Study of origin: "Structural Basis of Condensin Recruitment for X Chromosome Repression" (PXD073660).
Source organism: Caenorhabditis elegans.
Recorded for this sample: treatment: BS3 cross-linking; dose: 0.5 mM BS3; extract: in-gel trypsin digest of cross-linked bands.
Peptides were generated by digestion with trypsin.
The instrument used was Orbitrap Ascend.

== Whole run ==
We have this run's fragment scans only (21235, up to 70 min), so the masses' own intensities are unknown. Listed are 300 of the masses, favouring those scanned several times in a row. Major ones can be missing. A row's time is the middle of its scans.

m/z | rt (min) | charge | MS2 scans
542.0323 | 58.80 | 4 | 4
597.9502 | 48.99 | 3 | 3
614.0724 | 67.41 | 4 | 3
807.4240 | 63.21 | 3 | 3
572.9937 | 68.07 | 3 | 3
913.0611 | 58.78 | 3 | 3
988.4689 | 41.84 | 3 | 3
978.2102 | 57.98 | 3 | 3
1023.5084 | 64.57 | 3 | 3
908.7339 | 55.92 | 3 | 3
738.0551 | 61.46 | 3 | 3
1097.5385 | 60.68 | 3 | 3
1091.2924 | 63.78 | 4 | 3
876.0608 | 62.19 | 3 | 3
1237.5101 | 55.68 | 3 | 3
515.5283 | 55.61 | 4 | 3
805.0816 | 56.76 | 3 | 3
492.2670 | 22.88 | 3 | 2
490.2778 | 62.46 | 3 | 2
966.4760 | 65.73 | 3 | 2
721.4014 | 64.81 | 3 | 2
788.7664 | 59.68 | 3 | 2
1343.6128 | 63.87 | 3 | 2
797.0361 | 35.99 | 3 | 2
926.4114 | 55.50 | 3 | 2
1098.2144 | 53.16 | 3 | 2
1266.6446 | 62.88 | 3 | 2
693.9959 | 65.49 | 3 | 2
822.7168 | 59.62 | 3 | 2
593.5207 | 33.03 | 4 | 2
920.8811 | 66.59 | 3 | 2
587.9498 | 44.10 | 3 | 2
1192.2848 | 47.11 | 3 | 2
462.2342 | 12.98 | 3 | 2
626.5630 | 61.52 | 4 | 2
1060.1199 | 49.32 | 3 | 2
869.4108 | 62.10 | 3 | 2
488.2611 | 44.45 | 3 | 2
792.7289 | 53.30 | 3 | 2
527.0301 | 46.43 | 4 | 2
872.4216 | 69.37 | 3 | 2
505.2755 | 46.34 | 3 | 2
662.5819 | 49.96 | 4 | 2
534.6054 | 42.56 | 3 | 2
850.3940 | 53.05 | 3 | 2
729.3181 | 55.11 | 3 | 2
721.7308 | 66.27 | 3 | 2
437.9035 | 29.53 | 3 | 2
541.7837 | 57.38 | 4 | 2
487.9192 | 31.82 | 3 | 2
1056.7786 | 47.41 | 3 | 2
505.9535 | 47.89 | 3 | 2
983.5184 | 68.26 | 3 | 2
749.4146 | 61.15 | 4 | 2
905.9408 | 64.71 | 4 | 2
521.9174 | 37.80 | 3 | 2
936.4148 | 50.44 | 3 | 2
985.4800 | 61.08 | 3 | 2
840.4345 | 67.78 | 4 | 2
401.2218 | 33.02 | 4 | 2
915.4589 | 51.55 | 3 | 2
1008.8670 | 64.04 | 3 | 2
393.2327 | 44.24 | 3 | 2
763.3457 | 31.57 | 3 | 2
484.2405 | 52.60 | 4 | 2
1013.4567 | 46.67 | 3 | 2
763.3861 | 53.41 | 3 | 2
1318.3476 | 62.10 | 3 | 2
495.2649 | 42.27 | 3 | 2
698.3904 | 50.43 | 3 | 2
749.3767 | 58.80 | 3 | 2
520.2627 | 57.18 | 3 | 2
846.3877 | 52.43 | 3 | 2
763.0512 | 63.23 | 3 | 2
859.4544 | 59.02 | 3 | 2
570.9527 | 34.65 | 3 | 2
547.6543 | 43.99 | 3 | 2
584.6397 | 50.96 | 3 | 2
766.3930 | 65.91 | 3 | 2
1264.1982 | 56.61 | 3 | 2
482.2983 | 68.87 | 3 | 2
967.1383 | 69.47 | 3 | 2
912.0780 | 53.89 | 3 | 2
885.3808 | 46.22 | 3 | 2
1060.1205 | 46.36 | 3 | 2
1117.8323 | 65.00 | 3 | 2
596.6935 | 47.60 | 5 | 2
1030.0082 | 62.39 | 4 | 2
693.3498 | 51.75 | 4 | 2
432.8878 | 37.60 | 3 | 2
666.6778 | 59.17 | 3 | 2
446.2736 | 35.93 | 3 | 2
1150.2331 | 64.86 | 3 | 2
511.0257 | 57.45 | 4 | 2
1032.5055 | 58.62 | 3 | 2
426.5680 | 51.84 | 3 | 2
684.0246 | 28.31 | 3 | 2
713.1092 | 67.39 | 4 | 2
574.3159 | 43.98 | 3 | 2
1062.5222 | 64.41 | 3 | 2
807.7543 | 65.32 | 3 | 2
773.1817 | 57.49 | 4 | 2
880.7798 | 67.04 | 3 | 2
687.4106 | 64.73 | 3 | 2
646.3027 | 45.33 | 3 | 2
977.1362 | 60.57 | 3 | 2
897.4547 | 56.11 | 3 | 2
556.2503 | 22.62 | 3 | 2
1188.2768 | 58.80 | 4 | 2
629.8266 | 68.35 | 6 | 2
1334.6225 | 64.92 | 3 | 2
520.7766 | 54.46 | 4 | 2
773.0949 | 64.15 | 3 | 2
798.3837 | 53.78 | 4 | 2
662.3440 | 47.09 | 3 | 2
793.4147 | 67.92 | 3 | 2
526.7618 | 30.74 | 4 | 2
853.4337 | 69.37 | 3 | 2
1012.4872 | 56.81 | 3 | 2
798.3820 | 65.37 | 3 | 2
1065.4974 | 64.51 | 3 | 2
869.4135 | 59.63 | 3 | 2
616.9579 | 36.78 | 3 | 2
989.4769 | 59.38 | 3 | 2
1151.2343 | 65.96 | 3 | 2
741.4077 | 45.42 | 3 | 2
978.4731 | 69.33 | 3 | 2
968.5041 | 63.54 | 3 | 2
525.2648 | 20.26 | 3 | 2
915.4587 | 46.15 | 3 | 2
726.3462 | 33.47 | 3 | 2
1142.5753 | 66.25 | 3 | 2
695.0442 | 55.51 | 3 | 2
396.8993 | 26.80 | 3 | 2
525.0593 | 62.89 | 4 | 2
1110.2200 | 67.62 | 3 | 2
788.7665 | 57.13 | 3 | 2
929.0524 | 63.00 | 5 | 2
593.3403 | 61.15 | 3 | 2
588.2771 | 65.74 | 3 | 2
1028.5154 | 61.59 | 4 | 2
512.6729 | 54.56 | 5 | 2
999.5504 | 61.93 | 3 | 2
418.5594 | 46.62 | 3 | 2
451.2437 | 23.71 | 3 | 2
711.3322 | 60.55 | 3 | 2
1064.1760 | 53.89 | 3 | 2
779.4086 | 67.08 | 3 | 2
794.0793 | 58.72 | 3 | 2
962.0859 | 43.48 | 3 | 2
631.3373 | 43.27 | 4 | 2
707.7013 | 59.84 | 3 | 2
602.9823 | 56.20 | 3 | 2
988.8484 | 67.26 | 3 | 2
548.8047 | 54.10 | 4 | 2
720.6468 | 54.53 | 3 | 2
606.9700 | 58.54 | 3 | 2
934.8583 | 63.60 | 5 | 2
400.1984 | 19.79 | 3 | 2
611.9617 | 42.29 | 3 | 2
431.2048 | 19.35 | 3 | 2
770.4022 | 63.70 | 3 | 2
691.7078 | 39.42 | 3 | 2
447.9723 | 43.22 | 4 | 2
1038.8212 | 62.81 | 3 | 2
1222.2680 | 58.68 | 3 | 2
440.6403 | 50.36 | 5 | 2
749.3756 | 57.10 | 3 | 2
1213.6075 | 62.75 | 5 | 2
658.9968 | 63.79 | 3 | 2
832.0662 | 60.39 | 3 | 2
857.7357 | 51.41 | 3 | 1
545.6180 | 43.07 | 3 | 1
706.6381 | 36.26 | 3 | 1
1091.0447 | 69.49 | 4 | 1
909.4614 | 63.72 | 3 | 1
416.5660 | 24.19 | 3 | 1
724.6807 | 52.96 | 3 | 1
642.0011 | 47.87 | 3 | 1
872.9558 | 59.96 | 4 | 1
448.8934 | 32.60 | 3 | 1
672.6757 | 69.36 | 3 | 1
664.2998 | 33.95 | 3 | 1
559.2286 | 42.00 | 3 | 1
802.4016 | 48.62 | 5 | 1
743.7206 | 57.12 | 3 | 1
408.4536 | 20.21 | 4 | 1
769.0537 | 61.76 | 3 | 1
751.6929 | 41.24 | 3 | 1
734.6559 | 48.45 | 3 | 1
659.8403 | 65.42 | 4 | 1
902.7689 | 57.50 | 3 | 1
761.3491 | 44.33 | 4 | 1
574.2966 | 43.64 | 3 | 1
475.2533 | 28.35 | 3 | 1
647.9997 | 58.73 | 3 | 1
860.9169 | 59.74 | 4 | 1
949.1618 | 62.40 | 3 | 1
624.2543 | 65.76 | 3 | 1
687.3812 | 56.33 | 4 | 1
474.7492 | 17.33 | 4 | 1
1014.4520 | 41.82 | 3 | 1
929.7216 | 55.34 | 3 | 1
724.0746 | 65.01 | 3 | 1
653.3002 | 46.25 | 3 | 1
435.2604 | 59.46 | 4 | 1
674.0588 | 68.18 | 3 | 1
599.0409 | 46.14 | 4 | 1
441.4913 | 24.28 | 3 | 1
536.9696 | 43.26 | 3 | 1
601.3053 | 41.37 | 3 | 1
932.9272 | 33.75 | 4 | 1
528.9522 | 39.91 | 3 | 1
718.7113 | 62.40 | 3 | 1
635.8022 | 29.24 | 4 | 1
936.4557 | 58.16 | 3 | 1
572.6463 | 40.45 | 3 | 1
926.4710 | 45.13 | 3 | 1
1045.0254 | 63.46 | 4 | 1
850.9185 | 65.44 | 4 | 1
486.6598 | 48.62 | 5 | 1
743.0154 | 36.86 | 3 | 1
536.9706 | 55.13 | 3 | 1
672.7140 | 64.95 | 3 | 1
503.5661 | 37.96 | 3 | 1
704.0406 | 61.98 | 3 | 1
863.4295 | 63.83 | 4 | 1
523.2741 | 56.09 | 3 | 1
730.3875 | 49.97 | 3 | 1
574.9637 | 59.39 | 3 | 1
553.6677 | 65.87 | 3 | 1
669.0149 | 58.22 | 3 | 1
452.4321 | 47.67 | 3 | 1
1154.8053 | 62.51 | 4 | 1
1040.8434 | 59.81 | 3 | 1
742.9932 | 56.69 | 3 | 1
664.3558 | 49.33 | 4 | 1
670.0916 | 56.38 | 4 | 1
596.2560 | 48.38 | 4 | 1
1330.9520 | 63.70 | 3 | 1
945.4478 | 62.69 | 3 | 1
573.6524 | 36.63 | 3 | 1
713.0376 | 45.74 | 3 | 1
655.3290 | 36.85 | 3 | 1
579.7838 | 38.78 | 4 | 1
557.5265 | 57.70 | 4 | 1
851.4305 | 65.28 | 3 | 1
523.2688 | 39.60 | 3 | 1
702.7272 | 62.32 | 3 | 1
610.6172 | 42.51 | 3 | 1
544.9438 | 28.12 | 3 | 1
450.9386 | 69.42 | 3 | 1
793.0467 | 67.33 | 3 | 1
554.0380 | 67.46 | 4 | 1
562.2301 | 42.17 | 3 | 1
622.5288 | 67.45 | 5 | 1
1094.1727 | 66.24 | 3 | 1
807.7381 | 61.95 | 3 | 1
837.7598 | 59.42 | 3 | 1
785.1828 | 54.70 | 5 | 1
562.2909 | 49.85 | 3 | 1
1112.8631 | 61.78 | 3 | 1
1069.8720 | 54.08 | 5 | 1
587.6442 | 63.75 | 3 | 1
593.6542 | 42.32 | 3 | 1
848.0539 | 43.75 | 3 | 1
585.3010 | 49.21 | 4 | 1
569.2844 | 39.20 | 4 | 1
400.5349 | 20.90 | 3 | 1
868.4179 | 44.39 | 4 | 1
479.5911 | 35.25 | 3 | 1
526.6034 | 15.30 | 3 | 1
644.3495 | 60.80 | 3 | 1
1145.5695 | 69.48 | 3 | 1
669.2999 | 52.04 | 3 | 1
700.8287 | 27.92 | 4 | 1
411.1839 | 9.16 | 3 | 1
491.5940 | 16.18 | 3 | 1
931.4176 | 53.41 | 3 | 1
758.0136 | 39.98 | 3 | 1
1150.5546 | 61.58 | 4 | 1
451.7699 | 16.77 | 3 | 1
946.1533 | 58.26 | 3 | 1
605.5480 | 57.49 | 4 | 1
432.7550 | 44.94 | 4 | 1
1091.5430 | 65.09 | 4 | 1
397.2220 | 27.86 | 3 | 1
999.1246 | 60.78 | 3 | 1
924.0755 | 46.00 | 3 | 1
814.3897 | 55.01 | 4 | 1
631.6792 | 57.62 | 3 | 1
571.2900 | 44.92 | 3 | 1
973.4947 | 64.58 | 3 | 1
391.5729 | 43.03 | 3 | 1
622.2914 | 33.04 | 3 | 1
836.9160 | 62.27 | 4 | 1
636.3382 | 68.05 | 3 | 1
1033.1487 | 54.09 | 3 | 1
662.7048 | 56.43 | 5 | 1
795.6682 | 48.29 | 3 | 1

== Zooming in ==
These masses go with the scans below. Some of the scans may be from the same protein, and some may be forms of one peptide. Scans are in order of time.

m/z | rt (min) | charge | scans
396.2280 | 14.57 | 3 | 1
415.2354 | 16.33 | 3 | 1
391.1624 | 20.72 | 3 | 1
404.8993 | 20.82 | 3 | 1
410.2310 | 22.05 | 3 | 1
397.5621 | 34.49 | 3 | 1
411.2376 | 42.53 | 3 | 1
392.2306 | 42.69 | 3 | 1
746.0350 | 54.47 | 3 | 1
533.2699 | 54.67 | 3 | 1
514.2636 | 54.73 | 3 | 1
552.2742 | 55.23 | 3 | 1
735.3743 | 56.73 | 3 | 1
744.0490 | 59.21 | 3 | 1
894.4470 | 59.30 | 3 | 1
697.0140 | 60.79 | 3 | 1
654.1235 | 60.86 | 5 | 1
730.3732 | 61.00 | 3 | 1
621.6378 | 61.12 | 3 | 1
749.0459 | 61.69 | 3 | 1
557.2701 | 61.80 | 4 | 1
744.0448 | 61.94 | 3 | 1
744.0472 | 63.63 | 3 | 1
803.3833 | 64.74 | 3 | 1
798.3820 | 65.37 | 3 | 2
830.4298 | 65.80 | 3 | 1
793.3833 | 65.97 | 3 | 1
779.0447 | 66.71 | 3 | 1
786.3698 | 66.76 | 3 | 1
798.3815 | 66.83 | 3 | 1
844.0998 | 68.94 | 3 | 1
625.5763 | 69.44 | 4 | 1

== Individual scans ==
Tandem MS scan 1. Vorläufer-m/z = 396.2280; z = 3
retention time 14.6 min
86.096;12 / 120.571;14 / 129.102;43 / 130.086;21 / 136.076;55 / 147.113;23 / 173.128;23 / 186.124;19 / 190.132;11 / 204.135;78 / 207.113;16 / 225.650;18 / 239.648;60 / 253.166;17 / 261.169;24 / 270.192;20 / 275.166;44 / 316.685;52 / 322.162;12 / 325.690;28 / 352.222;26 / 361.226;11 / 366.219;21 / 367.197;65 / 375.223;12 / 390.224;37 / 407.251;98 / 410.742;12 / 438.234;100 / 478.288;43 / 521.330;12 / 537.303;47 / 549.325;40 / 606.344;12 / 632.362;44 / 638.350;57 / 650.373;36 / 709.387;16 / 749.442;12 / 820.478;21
Fragment matches:
mz,ion
86.10,immonium L/I
129.10,y1-18
130.09,y1-17
136.08,immonium Y
147.11,y1
186.12,y2-18
204.14,y2
239.65,b4^2
253.17,b2-17
270.19,b2
275.17,b5^2
316.69,b6-18^2
325.69,b6^2
366.22,b7-18^2
367.20,y3
375.22,b7^2
390.22,parent-18^3
407.25,b3
410.74,b8^2
438.23,y4
478.29,b4
521.33,a5
537.30,y5
549.33,b5
632.36,b6-18
638.35,y6
650.37,b6
709.39,y7
749.44,b7
820.48,b8
Call: IRHAATVAYGK - 99%

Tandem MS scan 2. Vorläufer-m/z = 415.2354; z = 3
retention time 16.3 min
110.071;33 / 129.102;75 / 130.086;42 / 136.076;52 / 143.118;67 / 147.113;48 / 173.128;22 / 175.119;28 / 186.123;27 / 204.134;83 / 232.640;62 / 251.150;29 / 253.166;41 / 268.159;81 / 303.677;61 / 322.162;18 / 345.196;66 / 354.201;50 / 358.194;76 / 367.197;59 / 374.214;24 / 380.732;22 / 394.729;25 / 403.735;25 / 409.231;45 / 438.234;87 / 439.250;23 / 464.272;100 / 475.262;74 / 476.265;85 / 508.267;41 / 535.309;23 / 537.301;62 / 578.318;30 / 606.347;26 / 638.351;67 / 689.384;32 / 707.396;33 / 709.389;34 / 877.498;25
Fragment matches:
mz,ion
110.07,immonium H
129.10,y1-18
130.09,y1-17
136.08,immonium Y
147.11,y1
186.12,y2-18
204.13,y2
232.64,b3^2
253.17,b2-17
268.16,b4^2
303.68,b5^2
345.20,b6-18^2
354.20,b6^2
367.20,y3
394.73,b7-18^2
403.74,b7^2
409.23,parent-18^3
438.23,y4
439.25,b8^2
464.27,b3
535.31,b4
537.30,y5
606.35,b5
638.35,y6
689.38,b6-18
707.40,b6
709.39,y7
877.50,b8
Call: IRH(+57.02)AATVAYGK - 45% / (+57.02)-IRHAATVAYGK - 30% / other - 25%
Same sequence; the site is what is uncertain.

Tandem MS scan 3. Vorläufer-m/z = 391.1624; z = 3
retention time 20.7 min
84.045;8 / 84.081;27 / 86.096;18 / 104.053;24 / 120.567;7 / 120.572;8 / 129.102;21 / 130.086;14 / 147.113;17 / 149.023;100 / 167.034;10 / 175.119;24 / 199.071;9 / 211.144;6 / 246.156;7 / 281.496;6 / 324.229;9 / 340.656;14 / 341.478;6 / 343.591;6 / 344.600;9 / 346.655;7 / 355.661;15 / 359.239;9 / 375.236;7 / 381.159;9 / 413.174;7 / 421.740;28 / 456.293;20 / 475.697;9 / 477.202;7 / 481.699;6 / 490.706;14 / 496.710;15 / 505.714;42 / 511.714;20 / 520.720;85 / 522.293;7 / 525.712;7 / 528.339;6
Fragment matches:
mz,ion
84.05,immonium E-18
86.10,immonium L/I
104.05,immonium M
175.12,y1
246.16,y2
359.24,y3
413.17,y7^2
456.29,y4
477.20,y8^2
511.71,y9-18^2
520.72,y9^2
Call: MSQDESPLAR and a calcium ion in place of two protons (+37.947 Da), position not fixed by the fragments - 90%

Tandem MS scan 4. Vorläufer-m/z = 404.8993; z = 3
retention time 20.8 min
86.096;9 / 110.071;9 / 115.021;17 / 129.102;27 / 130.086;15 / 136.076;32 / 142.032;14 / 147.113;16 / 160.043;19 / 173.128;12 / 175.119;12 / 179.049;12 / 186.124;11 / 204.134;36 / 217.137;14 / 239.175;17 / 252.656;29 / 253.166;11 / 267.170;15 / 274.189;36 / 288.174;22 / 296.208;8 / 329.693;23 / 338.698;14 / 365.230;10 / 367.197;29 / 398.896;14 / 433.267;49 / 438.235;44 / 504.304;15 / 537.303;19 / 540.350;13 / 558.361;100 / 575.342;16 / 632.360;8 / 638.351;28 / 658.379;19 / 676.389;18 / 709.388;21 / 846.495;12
Against scan 1, this peptide measures about 26.01 Da heavier. Shared peaks include scan 1's y1, y2, y3, y4, y5, y6 and y7. Moved by the same mass, divided by the ion's charge: scan 1's b2 to 296.21, b3 to 433.27, b4 to 504.30, b4^2 to 252.66, b5 to 575.34.
Fragment matches:
mz,ion
86.10,immonium L/I
110.07,immonium H
129.10,y1-18
130.09,y1-17
136.08,immonium Y
147.11,y1
186.12,y2-18
204.13,y2
217.14,b3^2
252.66,b4^2
288.17,b5^2
296.21,b2
329.69,b6-18^2
338.70,b6^2
367.20,y3
398.90,parent-18^3
433.27,b3
438.24,y4
504.30,b4
537.30,y5
575.34,b5
638.35,y6
658.38,b6-18
676.39,b6
709.39,y7
846.50,b8
Call: (+26.02)-IRHAATVAYGK - 90%

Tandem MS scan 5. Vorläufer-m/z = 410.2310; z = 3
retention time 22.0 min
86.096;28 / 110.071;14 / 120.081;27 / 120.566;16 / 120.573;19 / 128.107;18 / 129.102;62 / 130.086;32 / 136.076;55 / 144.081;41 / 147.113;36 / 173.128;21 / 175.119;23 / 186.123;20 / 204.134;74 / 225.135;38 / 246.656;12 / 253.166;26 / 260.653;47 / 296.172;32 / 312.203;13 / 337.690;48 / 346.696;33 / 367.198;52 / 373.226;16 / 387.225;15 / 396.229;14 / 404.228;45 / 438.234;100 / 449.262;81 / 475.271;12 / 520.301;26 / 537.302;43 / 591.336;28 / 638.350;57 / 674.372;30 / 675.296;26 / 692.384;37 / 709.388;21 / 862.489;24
Relative to scan 1, this peptide measures about 42.01 Da heavier. Shared peaks include scan 1's y1, y2, y3, y4, y5, y6 and y7. Moved by the same mass, divided by the ion's charge: that scan's b2 to 312.20, b3 to 449.26, b4 to 520.30, b4^2 to 260.65, b5 to 591.34.
Fragment matches:
mz,ion
86.10,immonium L/I
110.07,immonium H
128.11,a1
129.10,y1-18
130.09,y1-17
136.08,immonium Y
147.11,y1
186.12,y2-18
204.13,y2
225.14,b3^2
260.65,b4^2
296.17,b5^2
312.20,b2
337.69,b6-18^2
346.70,b6^2
367.20,y3
387.23,b7-18^2
396.23,b7^2
404.23,parent-18^3
438.23,y4
449.26,b3
520.30,b4
537.30,y5
591.34,b5
638.35,y6
674.37,b6-18
692.38,b6
709.39,y7
862.49,b8
Call: (+42.01)-IRHAATVAYGK - 90%

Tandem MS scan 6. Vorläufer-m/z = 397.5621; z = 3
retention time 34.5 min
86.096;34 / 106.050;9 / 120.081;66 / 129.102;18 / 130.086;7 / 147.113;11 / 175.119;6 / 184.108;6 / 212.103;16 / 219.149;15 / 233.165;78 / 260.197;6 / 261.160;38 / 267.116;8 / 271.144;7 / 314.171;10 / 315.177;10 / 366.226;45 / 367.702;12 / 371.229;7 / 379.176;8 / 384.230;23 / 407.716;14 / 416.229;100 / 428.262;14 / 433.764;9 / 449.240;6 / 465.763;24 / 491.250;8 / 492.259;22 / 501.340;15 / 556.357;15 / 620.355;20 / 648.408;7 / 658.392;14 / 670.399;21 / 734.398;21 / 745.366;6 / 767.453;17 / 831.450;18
Fragment matches:
mz,ion
86.10,immonium L/I
120.08,immonium F
175.12,y1
184.11,internal PN-28
212.10,internal PN
233.17,a2
261.16,b2
315.18,y3-64
367.70,y6^2
379.18,y3
384.23,y7-64^2
407.72,y7-17^2
416.23,y7^2
428.26,y4-64
433.76,y8-64^2
465.76,y8^2
492.26,y4
556.36,y5-64
620.36,y5
670.40,y6-64
734.40,y6
767.45,y7-64
831.45,y7
Call: LFVPNKLM(+15.99)GR - 99%

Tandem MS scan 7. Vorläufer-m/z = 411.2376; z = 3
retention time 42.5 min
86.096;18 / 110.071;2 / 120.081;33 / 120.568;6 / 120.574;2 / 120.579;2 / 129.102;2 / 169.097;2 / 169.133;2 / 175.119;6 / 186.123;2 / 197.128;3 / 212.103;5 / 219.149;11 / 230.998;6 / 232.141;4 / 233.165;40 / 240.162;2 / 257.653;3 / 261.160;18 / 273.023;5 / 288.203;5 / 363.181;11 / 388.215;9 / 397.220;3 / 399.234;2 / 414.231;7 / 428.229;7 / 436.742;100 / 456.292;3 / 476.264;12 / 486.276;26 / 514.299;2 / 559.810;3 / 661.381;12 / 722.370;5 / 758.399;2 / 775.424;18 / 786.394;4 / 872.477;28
Against scan 6, this peptide measures about 41.03 Da heavier. The peaks in common include that scan's b2 and y1. Moved by the same mass, divided by the ion's charge: scan 6's y5 to 661.38, y6 to 775.42, y6^2 to 388.22, y7 to 872.48, y7^2 to 436.74.
Fragment matches:
mz,ion
86.10,immonium L/I
120.08,immonium F
169.13,internal VP-28
175.12,y1
197.13,internal VP
212.10,internal PN
232.14,y2
233.17,a2
261.16,b2
363.18,y3
388.22,y6^2
397.22,internal PNK(+57.02)
428.23,y7-17^2
436.74,y7^2
476.26,y4
486.28,y8^2
559.81,y9^2
661.38,y5
758.40,y6-17
775.42,y6
872.48,y7
Call: LFVPNK(+57.02)LMGR - 90%

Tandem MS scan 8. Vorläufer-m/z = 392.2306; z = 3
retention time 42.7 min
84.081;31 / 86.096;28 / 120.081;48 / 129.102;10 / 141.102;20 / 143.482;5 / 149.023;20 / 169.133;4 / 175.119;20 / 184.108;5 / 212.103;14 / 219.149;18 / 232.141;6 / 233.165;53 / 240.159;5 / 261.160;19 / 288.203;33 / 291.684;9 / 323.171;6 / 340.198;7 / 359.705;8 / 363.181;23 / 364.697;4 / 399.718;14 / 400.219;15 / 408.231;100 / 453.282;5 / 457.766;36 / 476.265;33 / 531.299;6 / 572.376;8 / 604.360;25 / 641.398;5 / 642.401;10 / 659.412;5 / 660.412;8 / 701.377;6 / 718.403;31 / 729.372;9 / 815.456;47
Compared with scan 7, the neutral mass is about 57.02 Da lighter. Shared peaks include scan 7's b2, y1, y2, y3 and y4. Moved by the same mass, divided by the ion's charge: that scan's y5 to 604.36, y6 to 718.40, y6^2 to 359.71, y7 to 815.46, y7^2 to 408.23.
Fragment matches:
mz,ion
84.08,immonium K-17
86.10,immonium L/I
120.08,immonium F
175.12,y1
184.11,internal PN-28
212.10,internal PN
232.14,y2
233.17,a2
261.16,b2
340.20,internal PNK
359.71,y6^2
363.18,y3
399.72,y7-17^2
408.23,y7^2
453.28,internal PNKL
457.77,y8^2
476.27,y4
531.30,y9^2
604.36,y5
701.38,y6-17
718.40,y6
815.46,y7
Call: LFVPNKLMGR - 99%

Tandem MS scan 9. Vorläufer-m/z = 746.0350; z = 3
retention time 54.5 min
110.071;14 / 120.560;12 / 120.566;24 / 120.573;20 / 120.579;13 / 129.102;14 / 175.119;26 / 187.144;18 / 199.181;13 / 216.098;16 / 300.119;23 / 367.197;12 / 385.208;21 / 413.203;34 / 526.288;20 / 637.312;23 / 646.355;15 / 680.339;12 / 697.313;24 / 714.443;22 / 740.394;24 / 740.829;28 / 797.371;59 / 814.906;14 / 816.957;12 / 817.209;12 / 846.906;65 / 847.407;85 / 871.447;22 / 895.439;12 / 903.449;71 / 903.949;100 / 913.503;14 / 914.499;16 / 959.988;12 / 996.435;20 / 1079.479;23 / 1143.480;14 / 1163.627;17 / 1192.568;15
Fragment matches:
mz,ion
110.07,immonium H
175.12,y1
300.12,b3-18
413.20,b4-18
526.29,b5-18
680.34,y5
697.31,y11^2
740.83,y12^2
797.37,y13^2
814.91,y14-64^2
846.91,y14^2
847.41,y14^2 iso1
871.45,y15-64^2
903.45,y15^2
903.95,y15^2 iso1
959.99,y16^2
996.44,y8
1079.48,y9-64
1143.48,y9
1192.57,y10-64
Call: ESTILVLSHLM(+15.99)SNDM(+31.99)IQTR - 85% / other - 15%

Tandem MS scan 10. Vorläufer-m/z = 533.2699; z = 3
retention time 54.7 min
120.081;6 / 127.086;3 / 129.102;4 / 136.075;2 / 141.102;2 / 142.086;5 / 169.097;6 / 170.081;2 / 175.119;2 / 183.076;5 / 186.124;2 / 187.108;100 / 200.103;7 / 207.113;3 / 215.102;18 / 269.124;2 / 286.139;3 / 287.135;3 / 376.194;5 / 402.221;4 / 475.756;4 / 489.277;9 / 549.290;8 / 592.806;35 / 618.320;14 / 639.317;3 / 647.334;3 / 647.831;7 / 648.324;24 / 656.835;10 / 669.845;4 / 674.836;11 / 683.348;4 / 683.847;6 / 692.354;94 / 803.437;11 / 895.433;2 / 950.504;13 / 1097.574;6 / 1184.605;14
Fragment matches:
mz,ion
120.08,immonium F
175.12,y1
187.11,a2
200.10,internal AQ
215.10,b2
269.12,internal AQS-18
286.14,b3
287.14,internal AQS
376.19,y3
402.22,y6^2
475.76,y7^2
489.28,y4
549.29,y8^2
592.81,y9^2
618.32,y5
647.83,y10-18^2
648.32,y10-17^2
656.84,y10^2
683.35,y11-18^2
683.85,y11-17^2
692.35,y11^2
803.44,y6
950.50,y7
1097.57,y8
1184.61,y9
Call: DVAQSFFK(+57.02)ELNSR - 90%

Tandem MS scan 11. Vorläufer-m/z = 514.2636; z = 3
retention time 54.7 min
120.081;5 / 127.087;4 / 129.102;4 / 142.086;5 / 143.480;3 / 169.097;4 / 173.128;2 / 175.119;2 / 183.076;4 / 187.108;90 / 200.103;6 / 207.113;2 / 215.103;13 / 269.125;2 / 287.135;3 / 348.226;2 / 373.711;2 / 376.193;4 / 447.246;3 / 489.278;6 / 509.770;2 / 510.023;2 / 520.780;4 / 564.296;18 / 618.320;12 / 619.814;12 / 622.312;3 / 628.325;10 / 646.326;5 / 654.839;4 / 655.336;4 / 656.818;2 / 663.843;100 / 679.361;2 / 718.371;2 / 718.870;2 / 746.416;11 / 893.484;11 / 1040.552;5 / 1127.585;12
Against scan 10, this peptide measures about 57.02 Da lighter. Shared peaks include that scan's b2, y1, y3, y4 and y5. Moved by the same mass, divided by the ion's charge: scan 10's y6 to 746.42, y6^2 to 373.71, y7 to 893.48, y7^2 to 447.25, y8 to 1040.55.
Fragment matches:
mz,ion
120.08,immonium F
175.12,y1
187.11,a2
200.10,internal AQ
215.10,b2
269.13,internal AQS-18
287.14,internal AQS
373.71,y6^2
376.19,y3
447.25,y7^2
489.28,y4
520.78,y8^2
564.30,y9^2
618.32,y5
619.81,y10-17^2
628.33,y10^2
654.84,y11-18^2
655.34,y11-17^2
663.84,y11^2
746.42,y6
893.48,y7
1040.55,y8
1127.59,y9
Call: DVAQSFFKELNSR - 99%

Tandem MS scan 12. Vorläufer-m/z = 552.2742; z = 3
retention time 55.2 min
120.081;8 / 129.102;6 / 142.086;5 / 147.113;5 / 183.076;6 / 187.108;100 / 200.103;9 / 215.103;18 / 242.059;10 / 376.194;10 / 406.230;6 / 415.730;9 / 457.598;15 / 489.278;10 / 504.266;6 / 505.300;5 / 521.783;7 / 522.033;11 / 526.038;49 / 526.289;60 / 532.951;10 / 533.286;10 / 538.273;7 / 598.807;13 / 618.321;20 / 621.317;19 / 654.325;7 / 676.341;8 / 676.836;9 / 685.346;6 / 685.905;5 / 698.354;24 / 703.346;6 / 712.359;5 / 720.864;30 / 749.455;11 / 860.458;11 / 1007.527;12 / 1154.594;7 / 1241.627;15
Against scan 10, the neutral mass is about 57.01 Da heavier. Shared peaks include that scan's b2, y3, y4 and y5. Moved by the same mass, divided by the ion's charge: scan 10's y6 to 860.46, y7 to 1007.53, y7^2 to 504.27, y8 to 1154.59, y9 to 1241.63.
Fragment matches:
mz,ion
120.08,immonium F
187.11,a2
200.10,internal AQ
215.10,b2
376.19,y3
489.28,y4
504.27,y7^2
618.32,y5
621.32,y9^2
676.34,y10-18^2
676.84,y10-17^2
685.35,y10^2
712.36,y11-17^2
720.86,y11^2
860.46,y6
1007.53,y7
1154.59,y8
1241.63,y9
Call: DVAQSFFK(+114.03)ELNSR - 55% / other - 45%

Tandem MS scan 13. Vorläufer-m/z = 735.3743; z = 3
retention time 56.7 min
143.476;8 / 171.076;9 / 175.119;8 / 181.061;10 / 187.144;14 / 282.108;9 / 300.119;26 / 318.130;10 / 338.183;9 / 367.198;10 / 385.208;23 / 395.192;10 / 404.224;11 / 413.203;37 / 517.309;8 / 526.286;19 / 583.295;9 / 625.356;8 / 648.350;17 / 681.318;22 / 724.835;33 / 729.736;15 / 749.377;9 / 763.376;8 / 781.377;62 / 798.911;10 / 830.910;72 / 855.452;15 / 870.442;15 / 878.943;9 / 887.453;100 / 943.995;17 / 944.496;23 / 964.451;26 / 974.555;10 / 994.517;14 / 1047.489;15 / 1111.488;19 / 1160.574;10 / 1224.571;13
Against scan 9, the neutral mass is about 31.98 Da lighter. Shared peaks include that scan's y1. Moved by the same mass, divided by the ion's charge: scan 9's y5 to 648.35, y8 to 964.45, y9 to 1111.49, y11^2 to 681.32, y12^2 to 724.84.
Fragment matches:
mz,ion
175.12,y1
300.12,b3-18
318.13,b3
338.18,internal LSH
404.22,y3
413.20,b4-18
517.31,y4
526.29,b5-18
625.36,b6-18
648.35,y5
681.32,y11^2
724.84,y12^2
749.38,y13-64^2
763.38,y6
781.38,y13^2
798.91,y14-64^2
830.91,y14^2
855.45,y15-64^2
878.94,y15-17^2
887.45,y15^2
944.00,y16^2
944.50,y16^2 iso1
964.45,y8
994.52,y17^2
1047.49,y9-64
1111.49,y9
1160.57,y10-64
1224.57,y10
Call: ESTILVLSHLM(+15.99)SNDMIQTR - 99%

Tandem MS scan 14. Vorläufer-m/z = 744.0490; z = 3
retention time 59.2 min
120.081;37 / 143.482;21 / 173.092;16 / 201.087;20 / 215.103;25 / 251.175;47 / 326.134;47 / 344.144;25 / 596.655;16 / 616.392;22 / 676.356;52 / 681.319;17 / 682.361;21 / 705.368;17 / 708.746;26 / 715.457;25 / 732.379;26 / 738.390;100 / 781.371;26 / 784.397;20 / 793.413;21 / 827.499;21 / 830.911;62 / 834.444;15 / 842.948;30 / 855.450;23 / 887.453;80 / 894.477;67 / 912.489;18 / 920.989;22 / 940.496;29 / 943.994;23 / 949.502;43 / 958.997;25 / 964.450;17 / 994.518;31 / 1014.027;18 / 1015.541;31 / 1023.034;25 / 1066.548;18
Fragment matches:
mz,ion
215.10,a2
326.13,b3-18
344.14,b3
681.32,y11^2
781.37,y13^2
830.91,y14^2
855.45,y15-64^2
887.45,y15^2
943.99,y16^2
964.45,y8
994.52,y17^2
Call: (+26.02)-ESTILVLSHLM(+15.99)SNDMIQTR - 35% / other - 65%

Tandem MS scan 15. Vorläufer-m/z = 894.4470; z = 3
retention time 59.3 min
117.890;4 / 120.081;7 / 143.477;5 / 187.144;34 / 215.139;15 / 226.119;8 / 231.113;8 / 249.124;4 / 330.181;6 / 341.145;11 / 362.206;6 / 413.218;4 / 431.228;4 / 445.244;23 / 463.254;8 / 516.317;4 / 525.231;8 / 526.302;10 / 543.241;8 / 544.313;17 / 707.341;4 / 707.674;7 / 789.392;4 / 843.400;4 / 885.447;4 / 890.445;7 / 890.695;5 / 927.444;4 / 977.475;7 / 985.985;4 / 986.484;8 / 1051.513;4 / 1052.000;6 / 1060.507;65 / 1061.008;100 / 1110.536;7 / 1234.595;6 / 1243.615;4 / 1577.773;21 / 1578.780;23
Fragment matches:
mz,ion
120.08,immonium F
187.14,a2
215.14,b2
226.12,internal PQ
249.12,y2
341.15,internal PQD
362.21,b3
445.24,b4-18
463.25,b4
543.24,internal PQDTT
544.31,b5-18
789.39,y15^2
890.45,y17^2
986.48,b9-17
1051.51,y20-18^2
1052.00,y20-17^2
1060.51,y20^2
1061.01,y20^2 iso1
1234.60,y11-17
1577.77,y15
1578.78,y15 iso1
Call: TIFTVPQDTTPGATSNDLHHLVSVM - 90%

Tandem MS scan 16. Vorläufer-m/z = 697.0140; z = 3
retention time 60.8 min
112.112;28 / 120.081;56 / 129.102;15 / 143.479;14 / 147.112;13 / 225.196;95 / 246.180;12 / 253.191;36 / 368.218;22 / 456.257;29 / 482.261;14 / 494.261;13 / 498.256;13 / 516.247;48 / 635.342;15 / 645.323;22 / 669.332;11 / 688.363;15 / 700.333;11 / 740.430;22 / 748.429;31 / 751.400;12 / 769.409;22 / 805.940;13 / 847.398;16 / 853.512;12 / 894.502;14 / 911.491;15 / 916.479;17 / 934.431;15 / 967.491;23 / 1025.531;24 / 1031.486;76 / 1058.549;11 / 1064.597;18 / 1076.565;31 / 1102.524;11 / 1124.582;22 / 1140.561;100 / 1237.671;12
Fragment matches:
mz,ion
120.08,immonium F
129.10,y1-18
147.11,y1
498.26,b5
516.25,y9^2
700.33,y6
751.40,b8-18
769.41,b8
847.40,y7
916.48,b9
934.43,y8
967.49,y9-64
1031.49,y9
1058.55,b11
1102.52,y10
Call: PLSAEISAFAAPSFFSAM(+15.99)TK - 90%

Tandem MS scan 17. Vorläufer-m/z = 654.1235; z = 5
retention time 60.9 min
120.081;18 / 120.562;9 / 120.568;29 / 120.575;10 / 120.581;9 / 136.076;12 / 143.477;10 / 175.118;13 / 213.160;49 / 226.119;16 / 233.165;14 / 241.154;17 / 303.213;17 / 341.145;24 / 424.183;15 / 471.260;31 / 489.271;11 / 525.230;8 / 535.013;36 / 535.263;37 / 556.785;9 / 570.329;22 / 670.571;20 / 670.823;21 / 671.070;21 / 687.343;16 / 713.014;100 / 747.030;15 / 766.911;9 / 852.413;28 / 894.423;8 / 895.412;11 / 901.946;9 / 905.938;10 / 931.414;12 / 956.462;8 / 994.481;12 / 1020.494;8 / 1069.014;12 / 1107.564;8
Fragment matches:
mz,ion
120.08,immonium F
175.12,y1
213.16,a2
226.12,internal PQ
241.15,b2
303.21,y2
341.15,internal PQD
471.26,b4-18
489.27,b4
570.33,b5-18
713.01,y19^3
895.41,y7
905.94,y15^2
956.46,y16^2
994.48,y8
1020.49,y18^2
1069.01,y19^2
1107.56,y9
Call: (+26.02)-TIFTVPQDTTPGATSNDLHHLVSVMC(+57.02)DKR - 35% / other - 65%

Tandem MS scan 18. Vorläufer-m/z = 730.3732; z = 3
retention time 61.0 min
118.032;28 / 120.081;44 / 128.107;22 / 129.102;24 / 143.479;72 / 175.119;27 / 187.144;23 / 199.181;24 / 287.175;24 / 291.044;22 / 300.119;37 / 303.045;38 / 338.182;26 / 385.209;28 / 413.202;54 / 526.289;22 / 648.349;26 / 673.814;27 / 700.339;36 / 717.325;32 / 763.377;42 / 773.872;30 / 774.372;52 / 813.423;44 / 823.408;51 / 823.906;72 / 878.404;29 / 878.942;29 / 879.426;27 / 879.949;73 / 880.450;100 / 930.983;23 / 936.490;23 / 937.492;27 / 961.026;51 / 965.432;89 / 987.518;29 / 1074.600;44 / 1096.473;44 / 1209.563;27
Compared with scan 13, the neutral mass is about 15.00 Da lighter. Shared peaks include that scan's y1, y5 and y6. Moved by the same mass, divided by the ion's charge: scan 13's y9 to 1096.47, y10 to 1209.56, y11^2 to 673.81, y12^2 to 717.33, y13^2 to 773.87.
Fragment matches:
mz,ion
175.12,y1
300.12,b3-18
338.18,internal LSH
413.20,b4-18
526.29,b5-18
648.35,y5
673.81,y11^2
717.33,y12^2
763.38,y6
773.87,y13^2
774.37,y13^2 iso1
823.41,y14^2
823.91,y14^2 iso1
878.40,y7
879.95,y15^2
880.45,y15^2 iso1
936.49,y16^2
965.43,y8
1096.47,y9
1209.56,y10
Call: ESTILVLSHLMSN(+0.98)DMIQTR - 90%

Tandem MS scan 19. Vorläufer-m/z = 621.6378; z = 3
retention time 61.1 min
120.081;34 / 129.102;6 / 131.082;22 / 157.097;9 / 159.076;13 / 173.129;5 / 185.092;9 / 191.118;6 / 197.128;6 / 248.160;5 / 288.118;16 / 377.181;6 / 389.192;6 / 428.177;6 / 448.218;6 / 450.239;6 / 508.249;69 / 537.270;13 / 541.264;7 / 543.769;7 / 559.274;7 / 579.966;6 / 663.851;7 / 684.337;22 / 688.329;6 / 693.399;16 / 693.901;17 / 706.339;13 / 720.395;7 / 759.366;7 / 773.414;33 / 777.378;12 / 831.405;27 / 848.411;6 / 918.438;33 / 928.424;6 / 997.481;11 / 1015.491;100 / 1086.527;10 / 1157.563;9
Fragment matches:
mz,ion
120.08,immonium F
129.10,y1-18
131.08,a2
157.10,internal PS-28
159.08,b2
185.09,internal PS
248.16,y2
288.12,b3
377.18,internal SAFA
450.24,y4
508.25,y9^2
537.27,y5
541.26,b6-18
543.77,y10^2
559.27,b6
684.34,y6
706.34,b7
759.37,b8-18
777.38,b8
831.41,y7
848.41,b9
918.44,y8
997.48,y9-18
1015.49,y9
1086.53,y10
1157.56,y11
Call: SAEISAFAAPSFFSAMTK - 99%

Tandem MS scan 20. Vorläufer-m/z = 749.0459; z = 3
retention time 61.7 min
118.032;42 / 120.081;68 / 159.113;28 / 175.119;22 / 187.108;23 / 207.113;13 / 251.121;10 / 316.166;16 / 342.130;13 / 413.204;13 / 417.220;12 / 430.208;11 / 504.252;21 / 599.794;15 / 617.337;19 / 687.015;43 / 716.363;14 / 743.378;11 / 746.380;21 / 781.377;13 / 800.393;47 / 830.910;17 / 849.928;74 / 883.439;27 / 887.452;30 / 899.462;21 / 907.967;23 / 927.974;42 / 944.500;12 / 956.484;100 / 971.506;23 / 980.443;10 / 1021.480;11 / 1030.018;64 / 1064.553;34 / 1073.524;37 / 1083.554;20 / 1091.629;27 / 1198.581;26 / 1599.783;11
Fragment matches:
mz,ion
175.12,y1
413.20,b4-18
743.38,parent-17^3
899.46,y15-17^2
907.97,y15^2
1021.48,y8
Call: ESTILVLSHLMSNDM(+57.02)IQTR - 15% / ESTILVLSHLMSND(+57.02)MIQTR - 15% / other - 70%
Same sequence; the site is what is uncertain.

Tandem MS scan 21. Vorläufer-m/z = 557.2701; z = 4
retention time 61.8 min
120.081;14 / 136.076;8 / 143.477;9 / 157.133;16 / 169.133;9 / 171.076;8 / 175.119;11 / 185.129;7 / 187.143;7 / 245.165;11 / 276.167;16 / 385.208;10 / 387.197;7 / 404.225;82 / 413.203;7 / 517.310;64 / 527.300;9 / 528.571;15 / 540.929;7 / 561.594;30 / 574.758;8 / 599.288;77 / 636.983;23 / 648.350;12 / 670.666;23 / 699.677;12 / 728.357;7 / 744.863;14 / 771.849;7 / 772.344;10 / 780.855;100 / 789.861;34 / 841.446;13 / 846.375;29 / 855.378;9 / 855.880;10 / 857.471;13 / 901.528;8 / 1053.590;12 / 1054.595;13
Against scan 13, this peptide measures about 21.95 Da heavier. The peaks in common include that scan's y1, y3, y4 and y5.
Fragment matches:
mz,ion
175.12,y1
276.17,y2
387.20,y3-17
404.23,y3
413.20,b4-18
517.31,y4
528.57,y13^3
561.59,y14^3
599.29,y15^3
636.98,y16^3
648.35,y5
670.67,y17^3
699.68,y18^3
780.86,b14-18^2
789.86,b14^2
846.38,b15-18^2
855.38,b15^2
855.88,b15^2 iso1
Call: ESTILVLSHLMSNDMIQTR + a calcium ion in place of two protons (+37.947 Da) (site open) - 90%

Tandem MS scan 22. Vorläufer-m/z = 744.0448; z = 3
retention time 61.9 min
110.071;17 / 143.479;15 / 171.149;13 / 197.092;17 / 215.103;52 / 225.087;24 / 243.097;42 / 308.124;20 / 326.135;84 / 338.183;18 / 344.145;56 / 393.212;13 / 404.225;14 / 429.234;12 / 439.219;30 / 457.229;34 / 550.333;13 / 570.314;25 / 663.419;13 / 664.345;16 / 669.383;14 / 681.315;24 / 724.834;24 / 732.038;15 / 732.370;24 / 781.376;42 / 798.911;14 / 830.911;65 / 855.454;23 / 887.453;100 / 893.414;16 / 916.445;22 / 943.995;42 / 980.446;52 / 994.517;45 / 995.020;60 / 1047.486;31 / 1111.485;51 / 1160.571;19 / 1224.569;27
Relative to scan 13, this peptide measures about 26.01 Da heavier. The peaks in common include that scan's y10, y11^2, y12^2, y13^2, y14^2, y15^2, y16^2 and y17^2. Shifted by that mass: that scan's b3 to 344.15.
Fragment matches:
mz,ion
110.07,immonium H
215.10,a2
225.09,b2-18
243.10,b2
326.14,b3-18
338.18,internal LSH
344.15,b3
404.23,y3
429.23,a4
439.22,b4-18
457.23,b4
570.31,b5
664.35,y5
669.38,b6
681.32,y11^2
724.83,y12^2
781.38,y13^2
798.91,y14-64^2
830.91,y14^2
855.45,y15-64^2
887.45,y15^2
893.41,y7
916.45,y8-64
944.00,y16^2
980.45,y8
994.52,y17^2
995.02,y17^2 iso1
1047.49,y9-64
1111.49,y9
1160.57,y10-64
1224.57,y10
Call: (+26.02)-ESTILVLSHLMSNDM(+15.99)IQTR - 90%

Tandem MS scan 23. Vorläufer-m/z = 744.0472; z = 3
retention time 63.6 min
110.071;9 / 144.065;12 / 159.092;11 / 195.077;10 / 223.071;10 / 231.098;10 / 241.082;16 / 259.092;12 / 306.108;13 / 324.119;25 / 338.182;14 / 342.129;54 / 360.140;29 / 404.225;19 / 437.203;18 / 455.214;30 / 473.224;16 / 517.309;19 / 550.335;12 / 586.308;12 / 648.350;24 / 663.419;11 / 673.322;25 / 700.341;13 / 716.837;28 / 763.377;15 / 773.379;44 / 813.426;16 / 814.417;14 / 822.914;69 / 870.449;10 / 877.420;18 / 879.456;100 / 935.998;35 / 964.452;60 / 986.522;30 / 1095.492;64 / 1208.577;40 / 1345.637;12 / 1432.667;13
Compared with scan 21, this peptide measures about 4.07 Da heavier. Shared peaks include that scan's y3, y4 and y5.
Fragment matches:
mz,ion
110.07,immonium H
144.07,a1
231.10,a2
241.08,b2-18
259.09,b2
338.18,internal LSH
342.13,b3-18
360.14,b3
404.23,y3
455.21,b4-18
473.22,b4
517.31,y4
586.31,b5
648.35,y5
673.32,y11^2
716.84,y12^2
763.38,y6
773.38,y13^2
822.91,y14^2
870.45,y15-18^2
877.42,y7
879.46,y15^2
936.00,y16^2
964.45,y8
986.52,y17^2
1095.49,y9
1208.58,y10
1345.64,y11
1432.67,y12
Call: (+42.01)-ESTILVLSHLMSNDMIQTR - 85% / other - 15%

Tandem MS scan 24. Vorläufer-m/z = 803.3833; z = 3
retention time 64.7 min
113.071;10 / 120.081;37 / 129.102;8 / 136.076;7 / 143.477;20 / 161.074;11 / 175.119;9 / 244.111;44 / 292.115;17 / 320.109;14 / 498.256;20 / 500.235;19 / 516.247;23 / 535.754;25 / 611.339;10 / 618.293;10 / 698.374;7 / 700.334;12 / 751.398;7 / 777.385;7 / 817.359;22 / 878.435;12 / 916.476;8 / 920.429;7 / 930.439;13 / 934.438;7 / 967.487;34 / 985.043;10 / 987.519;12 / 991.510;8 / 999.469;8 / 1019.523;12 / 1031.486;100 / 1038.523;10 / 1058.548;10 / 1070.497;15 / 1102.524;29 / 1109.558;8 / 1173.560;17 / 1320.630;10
Fragment matches:
mz,ion
120.08,immonium F
129.10,y1-18
161.07,a1
292.12,a2
320.11,b2
498.26,internal PLSAE
516.25,y9^2
611.34,internal PLSAEI
700.33,y6
817.36,b7
930.44,b8
934.44,y8
967.49,y9-64
999.47,b9-18
1031.49,y9
1038.52,y10-64
1070.50,b10-18
1102.52,y10
1109.56,y11-64
1173.56,y11
1320.63,y12
Call: (+57.02)-MMPLSAEISAFAAPSFFSAM(+15.99)TK - 30% / other - 70%

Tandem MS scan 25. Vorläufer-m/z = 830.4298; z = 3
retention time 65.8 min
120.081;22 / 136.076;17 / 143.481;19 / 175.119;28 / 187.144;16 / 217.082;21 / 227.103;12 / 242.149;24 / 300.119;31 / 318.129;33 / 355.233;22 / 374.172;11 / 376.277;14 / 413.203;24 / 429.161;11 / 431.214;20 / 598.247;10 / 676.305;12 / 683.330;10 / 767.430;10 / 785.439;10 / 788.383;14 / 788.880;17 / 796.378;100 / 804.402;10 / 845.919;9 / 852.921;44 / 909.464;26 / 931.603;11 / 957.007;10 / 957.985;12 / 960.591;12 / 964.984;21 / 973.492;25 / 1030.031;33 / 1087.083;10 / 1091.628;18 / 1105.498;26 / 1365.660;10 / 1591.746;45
Fragment matches:
mz,ion
120.08,immonium F
136.08,immonium Y
175.12,y1
217.08,b2
227.10,internal PE
242.15,internal IQ
300.12,b3-18
318.13,b3
355.23,internal IIQ
374.17,internal PEF
413.20,b4-18
431.21,b4
676.31,y6
683.33,y11^2
767.43,b7-18
785.44,b7
796.38,y13^2
852.92,y14^2
909.46,y15^2
964.98,y16-17^2
973.49,y16^2
1030.03,y17^2
1105.50,y9
1365.66,y11
1591.75,y13
Call: TDTIIQLLPEFLYH(+15.99)LSNGNER - 70% / other - 30%

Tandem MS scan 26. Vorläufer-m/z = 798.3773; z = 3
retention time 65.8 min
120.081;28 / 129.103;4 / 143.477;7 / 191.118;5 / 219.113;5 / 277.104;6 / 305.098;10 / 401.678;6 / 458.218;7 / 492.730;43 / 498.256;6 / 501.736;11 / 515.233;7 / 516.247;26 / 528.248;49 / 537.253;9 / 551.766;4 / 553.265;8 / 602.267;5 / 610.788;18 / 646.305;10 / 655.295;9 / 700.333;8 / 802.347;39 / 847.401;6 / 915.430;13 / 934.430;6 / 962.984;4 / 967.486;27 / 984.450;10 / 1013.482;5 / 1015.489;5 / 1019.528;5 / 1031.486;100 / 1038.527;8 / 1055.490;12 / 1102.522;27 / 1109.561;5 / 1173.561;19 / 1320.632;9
Compared with scan 16, this peptide measures about 304.09 Da heavier. The peaks in common include that scan's y6, y7, y8, y9, y9^2 and y10. Moved by the same mass: that scan's b5 to 802.35 (b7 here).
Fragment matches:
mz,ion
120.08,immonium F
129.10,y1-18
191.12,internal AF-28
219.11,internal AF
277.10,a2
305.10,b2
498.26,internal PLSAE
515.23,b4
516.25,y9^2
551.77,y10^2
553.27,y5
602.27,b5
655.30,b6-18
700.33,y6
802.35,b7
847.40,y7
915.43,b8
934.43,y8
967.49,y9-64
984.45,b9-18
1013.48,y9-18
1031.49,y9
1038.53,y10-64
1055.49,b10-18
1102.52,y10
1109.56,y11-64
1173.56,y11
1320.63,y12
Call: (+42.01)-MMPLSAEISAFAAPSFFSAM(+15.99)TK - 70% / other - 30%

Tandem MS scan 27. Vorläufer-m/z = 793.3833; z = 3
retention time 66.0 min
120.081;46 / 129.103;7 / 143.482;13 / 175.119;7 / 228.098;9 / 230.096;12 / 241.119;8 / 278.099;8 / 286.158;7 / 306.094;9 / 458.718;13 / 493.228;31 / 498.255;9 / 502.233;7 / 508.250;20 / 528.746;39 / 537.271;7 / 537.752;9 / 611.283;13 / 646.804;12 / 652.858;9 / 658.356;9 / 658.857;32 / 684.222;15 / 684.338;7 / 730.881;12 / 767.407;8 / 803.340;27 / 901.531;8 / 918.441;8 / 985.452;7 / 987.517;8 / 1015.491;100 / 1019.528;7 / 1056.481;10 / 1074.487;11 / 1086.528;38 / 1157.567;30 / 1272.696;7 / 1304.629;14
Fragment matches: -
Call: not identified

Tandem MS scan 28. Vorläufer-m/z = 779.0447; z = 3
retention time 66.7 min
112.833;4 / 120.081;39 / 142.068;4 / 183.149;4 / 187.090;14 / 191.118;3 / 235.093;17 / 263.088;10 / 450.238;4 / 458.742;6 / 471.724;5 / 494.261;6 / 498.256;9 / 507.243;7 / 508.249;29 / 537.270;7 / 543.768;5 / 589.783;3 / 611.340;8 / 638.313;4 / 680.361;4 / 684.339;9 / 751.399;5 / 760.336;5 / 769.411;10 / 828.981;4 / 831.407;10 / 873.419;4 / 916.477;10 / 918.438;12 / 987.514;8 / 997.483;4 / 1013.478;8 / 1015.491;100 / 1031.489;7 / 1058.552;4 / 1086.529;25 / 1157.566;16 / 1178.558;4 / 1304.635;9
Against scan 19, the neutral mass is about 472.22 Da heavier. Recurring here: scan 19's y6, y7, y8, y9, y9^2, y10, y10^2 and y11. Shifted by that mass: scan 19's b3 to 760.34 (b7 here), b6 to 1031.49 (b10 here), b7 to 1178.56 (b11 here).
Fragment matches:
mz,ion
120.08,immonium F
235.09,a2
263.09,b2
450.24,y4
498.26,internal PLSAE
508.25,y9^2
537.27,y5
543.77,y10^2
611.34,internal PLSAEI
684.34,y6
760.34,b7
831.41,y7
873.42,b8
918.44,y8
997.48,y9-18
1013.48,b10-18
1015.49,y9
1031.49,b10
1086.53,y10
1157.57,y11
1178.56,b11
1304.64,y12
Call: MMPLSAEISAFAAPSFFSAMTK - 99%

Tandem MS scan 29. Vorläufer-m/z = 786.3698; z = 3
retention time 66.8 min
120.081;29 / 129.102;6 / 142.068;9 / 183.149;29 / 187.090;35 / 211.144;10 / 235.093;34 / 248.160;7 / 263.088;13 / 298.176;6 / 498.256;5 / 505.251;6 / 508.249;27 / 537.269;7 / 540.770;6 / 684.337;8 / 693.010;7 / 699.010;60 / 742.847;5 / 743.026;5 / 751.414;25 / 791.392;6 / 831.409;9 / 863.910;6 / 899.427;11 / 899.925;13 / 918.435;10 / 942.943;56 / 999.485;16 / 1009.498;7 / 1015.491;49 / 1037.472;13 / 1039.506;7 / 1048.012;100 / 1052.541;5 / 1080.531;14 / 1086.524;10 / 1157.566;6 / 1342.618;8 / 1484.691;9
Fragment matches: -
Call: none found

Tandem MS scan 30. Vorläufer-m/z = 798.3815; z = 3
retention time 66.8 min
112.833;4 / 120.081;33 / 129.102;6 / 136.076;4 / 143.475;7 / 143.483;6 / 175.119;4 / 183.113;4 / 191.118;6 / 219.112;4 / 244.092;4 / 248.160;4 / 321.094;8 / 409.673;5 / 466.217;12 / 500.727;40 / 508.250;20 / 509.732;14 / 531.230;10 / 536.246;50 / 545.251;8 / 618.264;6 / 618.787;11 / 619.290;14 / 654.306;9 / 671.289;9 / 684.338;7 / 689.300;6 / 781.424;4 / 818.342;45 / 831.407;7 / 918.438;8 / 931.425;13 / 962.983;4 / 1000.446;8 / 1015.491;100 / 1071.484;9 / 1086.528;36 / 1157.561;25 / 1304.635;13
Fragment matches:
mz,ion
120.08,immonium F
129.10,y1-18
191.12,internal AF-28
219.11,internal AF
248.16,y2
321.09,b2
508.25,y9^2
531.23,b4
618.26,b5
671.29,b6-18
684.34,y6
689.30,b6
818.34,b7
831.41,y7
918.44,y8
931.43,b8
1000.45,b9-18
1015.49,y9
1071.48,b10-18
1086.53,y10
1157.56,y11
1304.64,y12
Call: (+42.01)-M(+15.99)MPLSAEISAFAAPSFFSAMTK - 40% / (+42.01)-MM(+15.99)PLSAEISAFAAPSFFSAMTK - 30% / other - 30%
Same sequence; the site is what is uncertain.

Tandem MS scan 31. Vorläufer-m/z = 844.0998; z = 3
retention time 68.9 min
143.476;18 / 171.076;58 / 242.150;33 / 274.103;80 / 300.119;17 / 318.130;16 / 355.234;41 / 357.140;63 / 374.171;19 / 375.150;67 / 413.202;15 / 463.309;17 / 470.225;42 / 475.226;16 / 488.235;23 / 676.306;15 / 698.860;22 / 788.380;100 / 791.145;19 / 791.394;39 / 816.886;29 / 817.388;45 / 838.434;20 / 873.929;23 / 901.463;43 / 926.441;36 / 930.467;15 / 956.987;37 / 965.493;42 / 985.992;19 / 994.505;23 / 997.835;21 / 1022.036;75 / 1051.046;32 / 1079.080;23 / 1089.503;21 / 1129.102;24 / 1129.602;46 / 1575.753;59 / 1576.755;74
Fragment matches:
mz,ion
242.15,internal IQ
274.10,b2
355.23,internal IIQ
357.14,b3-18
374.17,internal PEF
375.15,b3
470.23,b4-18
475.23,y4
488.24,b4
676.31,y6
788.38,y13^2
838.43,parent-17^3
901.46,y15^2
926.44,y8
956.99,y16-17^2
965.49,y16^2
1022.04,y17^2
1089.50,y9
1129.10,y19^2
1129.60,y19^2 iso1
1575.75,y13
1576.76,y13 iso1
Call: (+57.02)-TDTIIQLLPEFLYHLSNGNER - 40% / TD(+57.02)TIIQLLPEFLYHLSNGNER - 30% / other - 30%
Same sequence; the site is what is uncertain.

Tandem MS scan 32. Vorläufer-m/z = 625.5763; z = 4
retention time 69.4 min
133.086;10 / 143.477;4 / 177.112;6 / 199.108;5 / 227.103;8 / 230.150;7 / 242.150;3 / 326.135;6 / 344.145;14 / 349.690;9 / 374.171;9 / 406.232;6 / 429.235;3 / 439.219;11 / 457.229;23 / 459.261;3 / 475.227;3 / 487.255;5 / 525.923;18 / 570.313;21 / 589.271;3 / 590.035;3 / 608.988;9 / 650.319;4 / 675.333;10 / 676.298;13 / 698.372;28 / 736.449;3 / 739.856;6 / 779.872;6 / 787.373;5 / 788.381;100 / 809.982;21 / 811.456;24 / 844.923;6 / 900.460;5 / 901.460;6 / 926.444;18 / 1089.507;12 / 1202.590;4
Fragment matches:
mz,ion
199.11,internal PE-28
227.10,internal PE
242.15,internal IQ
326.14,b3-18
344.15,b3
374.17,internal PEF
429.24,a4
439.22,b4-18
457.23,b4
475.23,y4
487.26,internal LPEF
525.92,y13^3
570.31,b5
589.27,y5
650.32,internal PEFLY
675.33,y11^2
676.30,y6
698.37,b6
739.86,y12^2
779.87,y13-17^2
787.37,internal PEFLYH
788.38,y13^2
811.46,b7
844.92,y14^2
901.46,y15^2
926.44,y8
1089.51,y9
1202.59,y10
Call: (+26.02)-TDTIIQLLPEFLYHLSNGNER - 85% / other - 15%

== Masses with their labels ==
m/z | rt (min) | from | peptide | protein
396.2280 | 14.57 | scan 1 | IRHAATVAYGK | dpy-28
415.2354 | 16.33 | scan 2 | IRH(+57.02)AATVAYGK (only a guess) | dpy-28, if the peptide is right
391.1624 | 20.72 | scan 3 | MSQDESPLAR and a calcium ion in place of two protons (+37.947 Da), position not fixed by the fragments | dpy-28
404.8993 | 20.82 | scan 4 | (+26.02)-IRHAATVAYGK | dpy-28
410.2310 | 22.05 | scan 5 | (+42.01)-IRHAATVAYGK | dpy-28
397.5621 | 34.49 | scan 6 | LFVPNKLM(+15.99)GR | dpy-28
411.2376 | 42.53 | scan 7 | LFVPNK(+57.02)LMGR | dpy-28
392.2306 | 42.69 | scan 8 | LFVPNKLMGR | dpy-28
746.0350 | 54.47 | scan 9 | ESTILVLSHLM(+15.99)SNDM(+31.99)IQTR | dpy-28
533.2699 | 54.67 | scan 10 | DVAQSFFK(+57.02)ELNSR | dpy-28
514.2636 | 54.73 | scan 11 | DVAQSFFKELNSR | dpy-28
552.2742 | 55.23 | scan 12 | DVAQSFFK(+114.03)ELNSR (uncertain) | dpy-28, if the peptide is right
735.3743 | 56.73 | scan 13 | ESTILVLSHLM(+15.99)SNDMIQTR | dpy-28
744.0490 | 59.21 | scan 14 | (+26.02)-ESTILVLSHLM(+15.99)SNDMIQTR (only a guess) | dpy-28, if the peptide is right
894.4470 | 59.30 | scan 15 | TIFTVPQDTTPGATSNDLHHLVSVM | dpy-28
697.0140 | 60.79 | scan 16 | PLSAEISAFAAPSFFSAM(+15.99)TK | dpy-28
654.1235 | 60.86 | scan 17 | (+26.02)-TIFTVPQDTTPGATSNDLHHLVSVMC(+57.02)DKR (only a guess) | dpy-28, if the peptide is right
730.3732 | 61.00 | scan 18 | ESTILVLSHLMSN(+0.98)DMIQTR | dpy-28
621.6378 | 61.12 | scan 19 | SAEISAFAAPSFFSAMTK | dpy-28
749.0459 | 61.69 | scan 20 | ESTILVLSHLMSNDM(+57.02)IQTR (only a guess) | dpy-28, if the peptide is right
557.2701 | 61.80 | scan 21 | ESTILVLSHLMSNDMIQTR with a calcium ion in place of two protons (+37.947 Da) (unlocalised) | dpy-28
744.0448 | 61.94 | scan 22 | (+26.02)-ESTILVLSHLMSNDM(+15.99)IQTR | dpy-28
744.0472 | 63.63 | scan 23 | (+42.01)-ESTILVLSHLMSNDMIQTR | dpy-28
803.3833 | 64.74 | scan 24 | (+57.02)-MMPLSAEISAFAAPSFFSAM(+15.99)TK (only a guess) | dpy-28, if the peptide is right
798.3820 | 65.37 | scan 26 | (+42.01)-MMPLSAEISAFAAPSFFSAM(+15.99)TK (uncertain) | dpy-28, if the peptide is right
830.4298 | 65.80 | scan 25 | TDTIIQLLPEFLYH(+15.99)LSNGNER (uncertain) | dpy-28, if the peptide is right
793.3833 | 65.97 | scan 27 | unknown | -
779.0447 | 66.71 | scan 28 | MMPLSAEISAFAAPSFFSAMTK | dpy-28
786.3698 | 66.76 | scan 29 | unknown | -
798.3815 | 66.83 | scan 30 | (+42.01)-M(+15.99)MPLSAEISAFAAPSFFSAMTK (only a guess) | dpy-28, if the peptide is right
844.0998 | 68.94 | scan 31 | (+57.02)-TDTIIQLLPEFLYHLSNGNER (only a guess) | dpy-28, if the peptide is right
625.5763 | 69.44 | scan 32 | (+26.02)-TDTIIQLLPEFLYHLSNGNER | dpy-28

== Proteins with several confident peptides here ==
- Scans 1, 3, 4, 5, 6, 7, 8, 9, 10, 11, 13, 15, 16, 18, 19, 21, 22, 23, 28 and 32: 10 peptides of Condensin complex subunit 1 (dpy-28, Q9U2M1). These scans cover residues 1085-1109, 1114-1123, 1141-1173, 1208-1236 and 1255-1288 of its 1499 residues. Scans 2, 12, 14, 17, 20, 24, 25, 26, 30 and 31 may belong here too.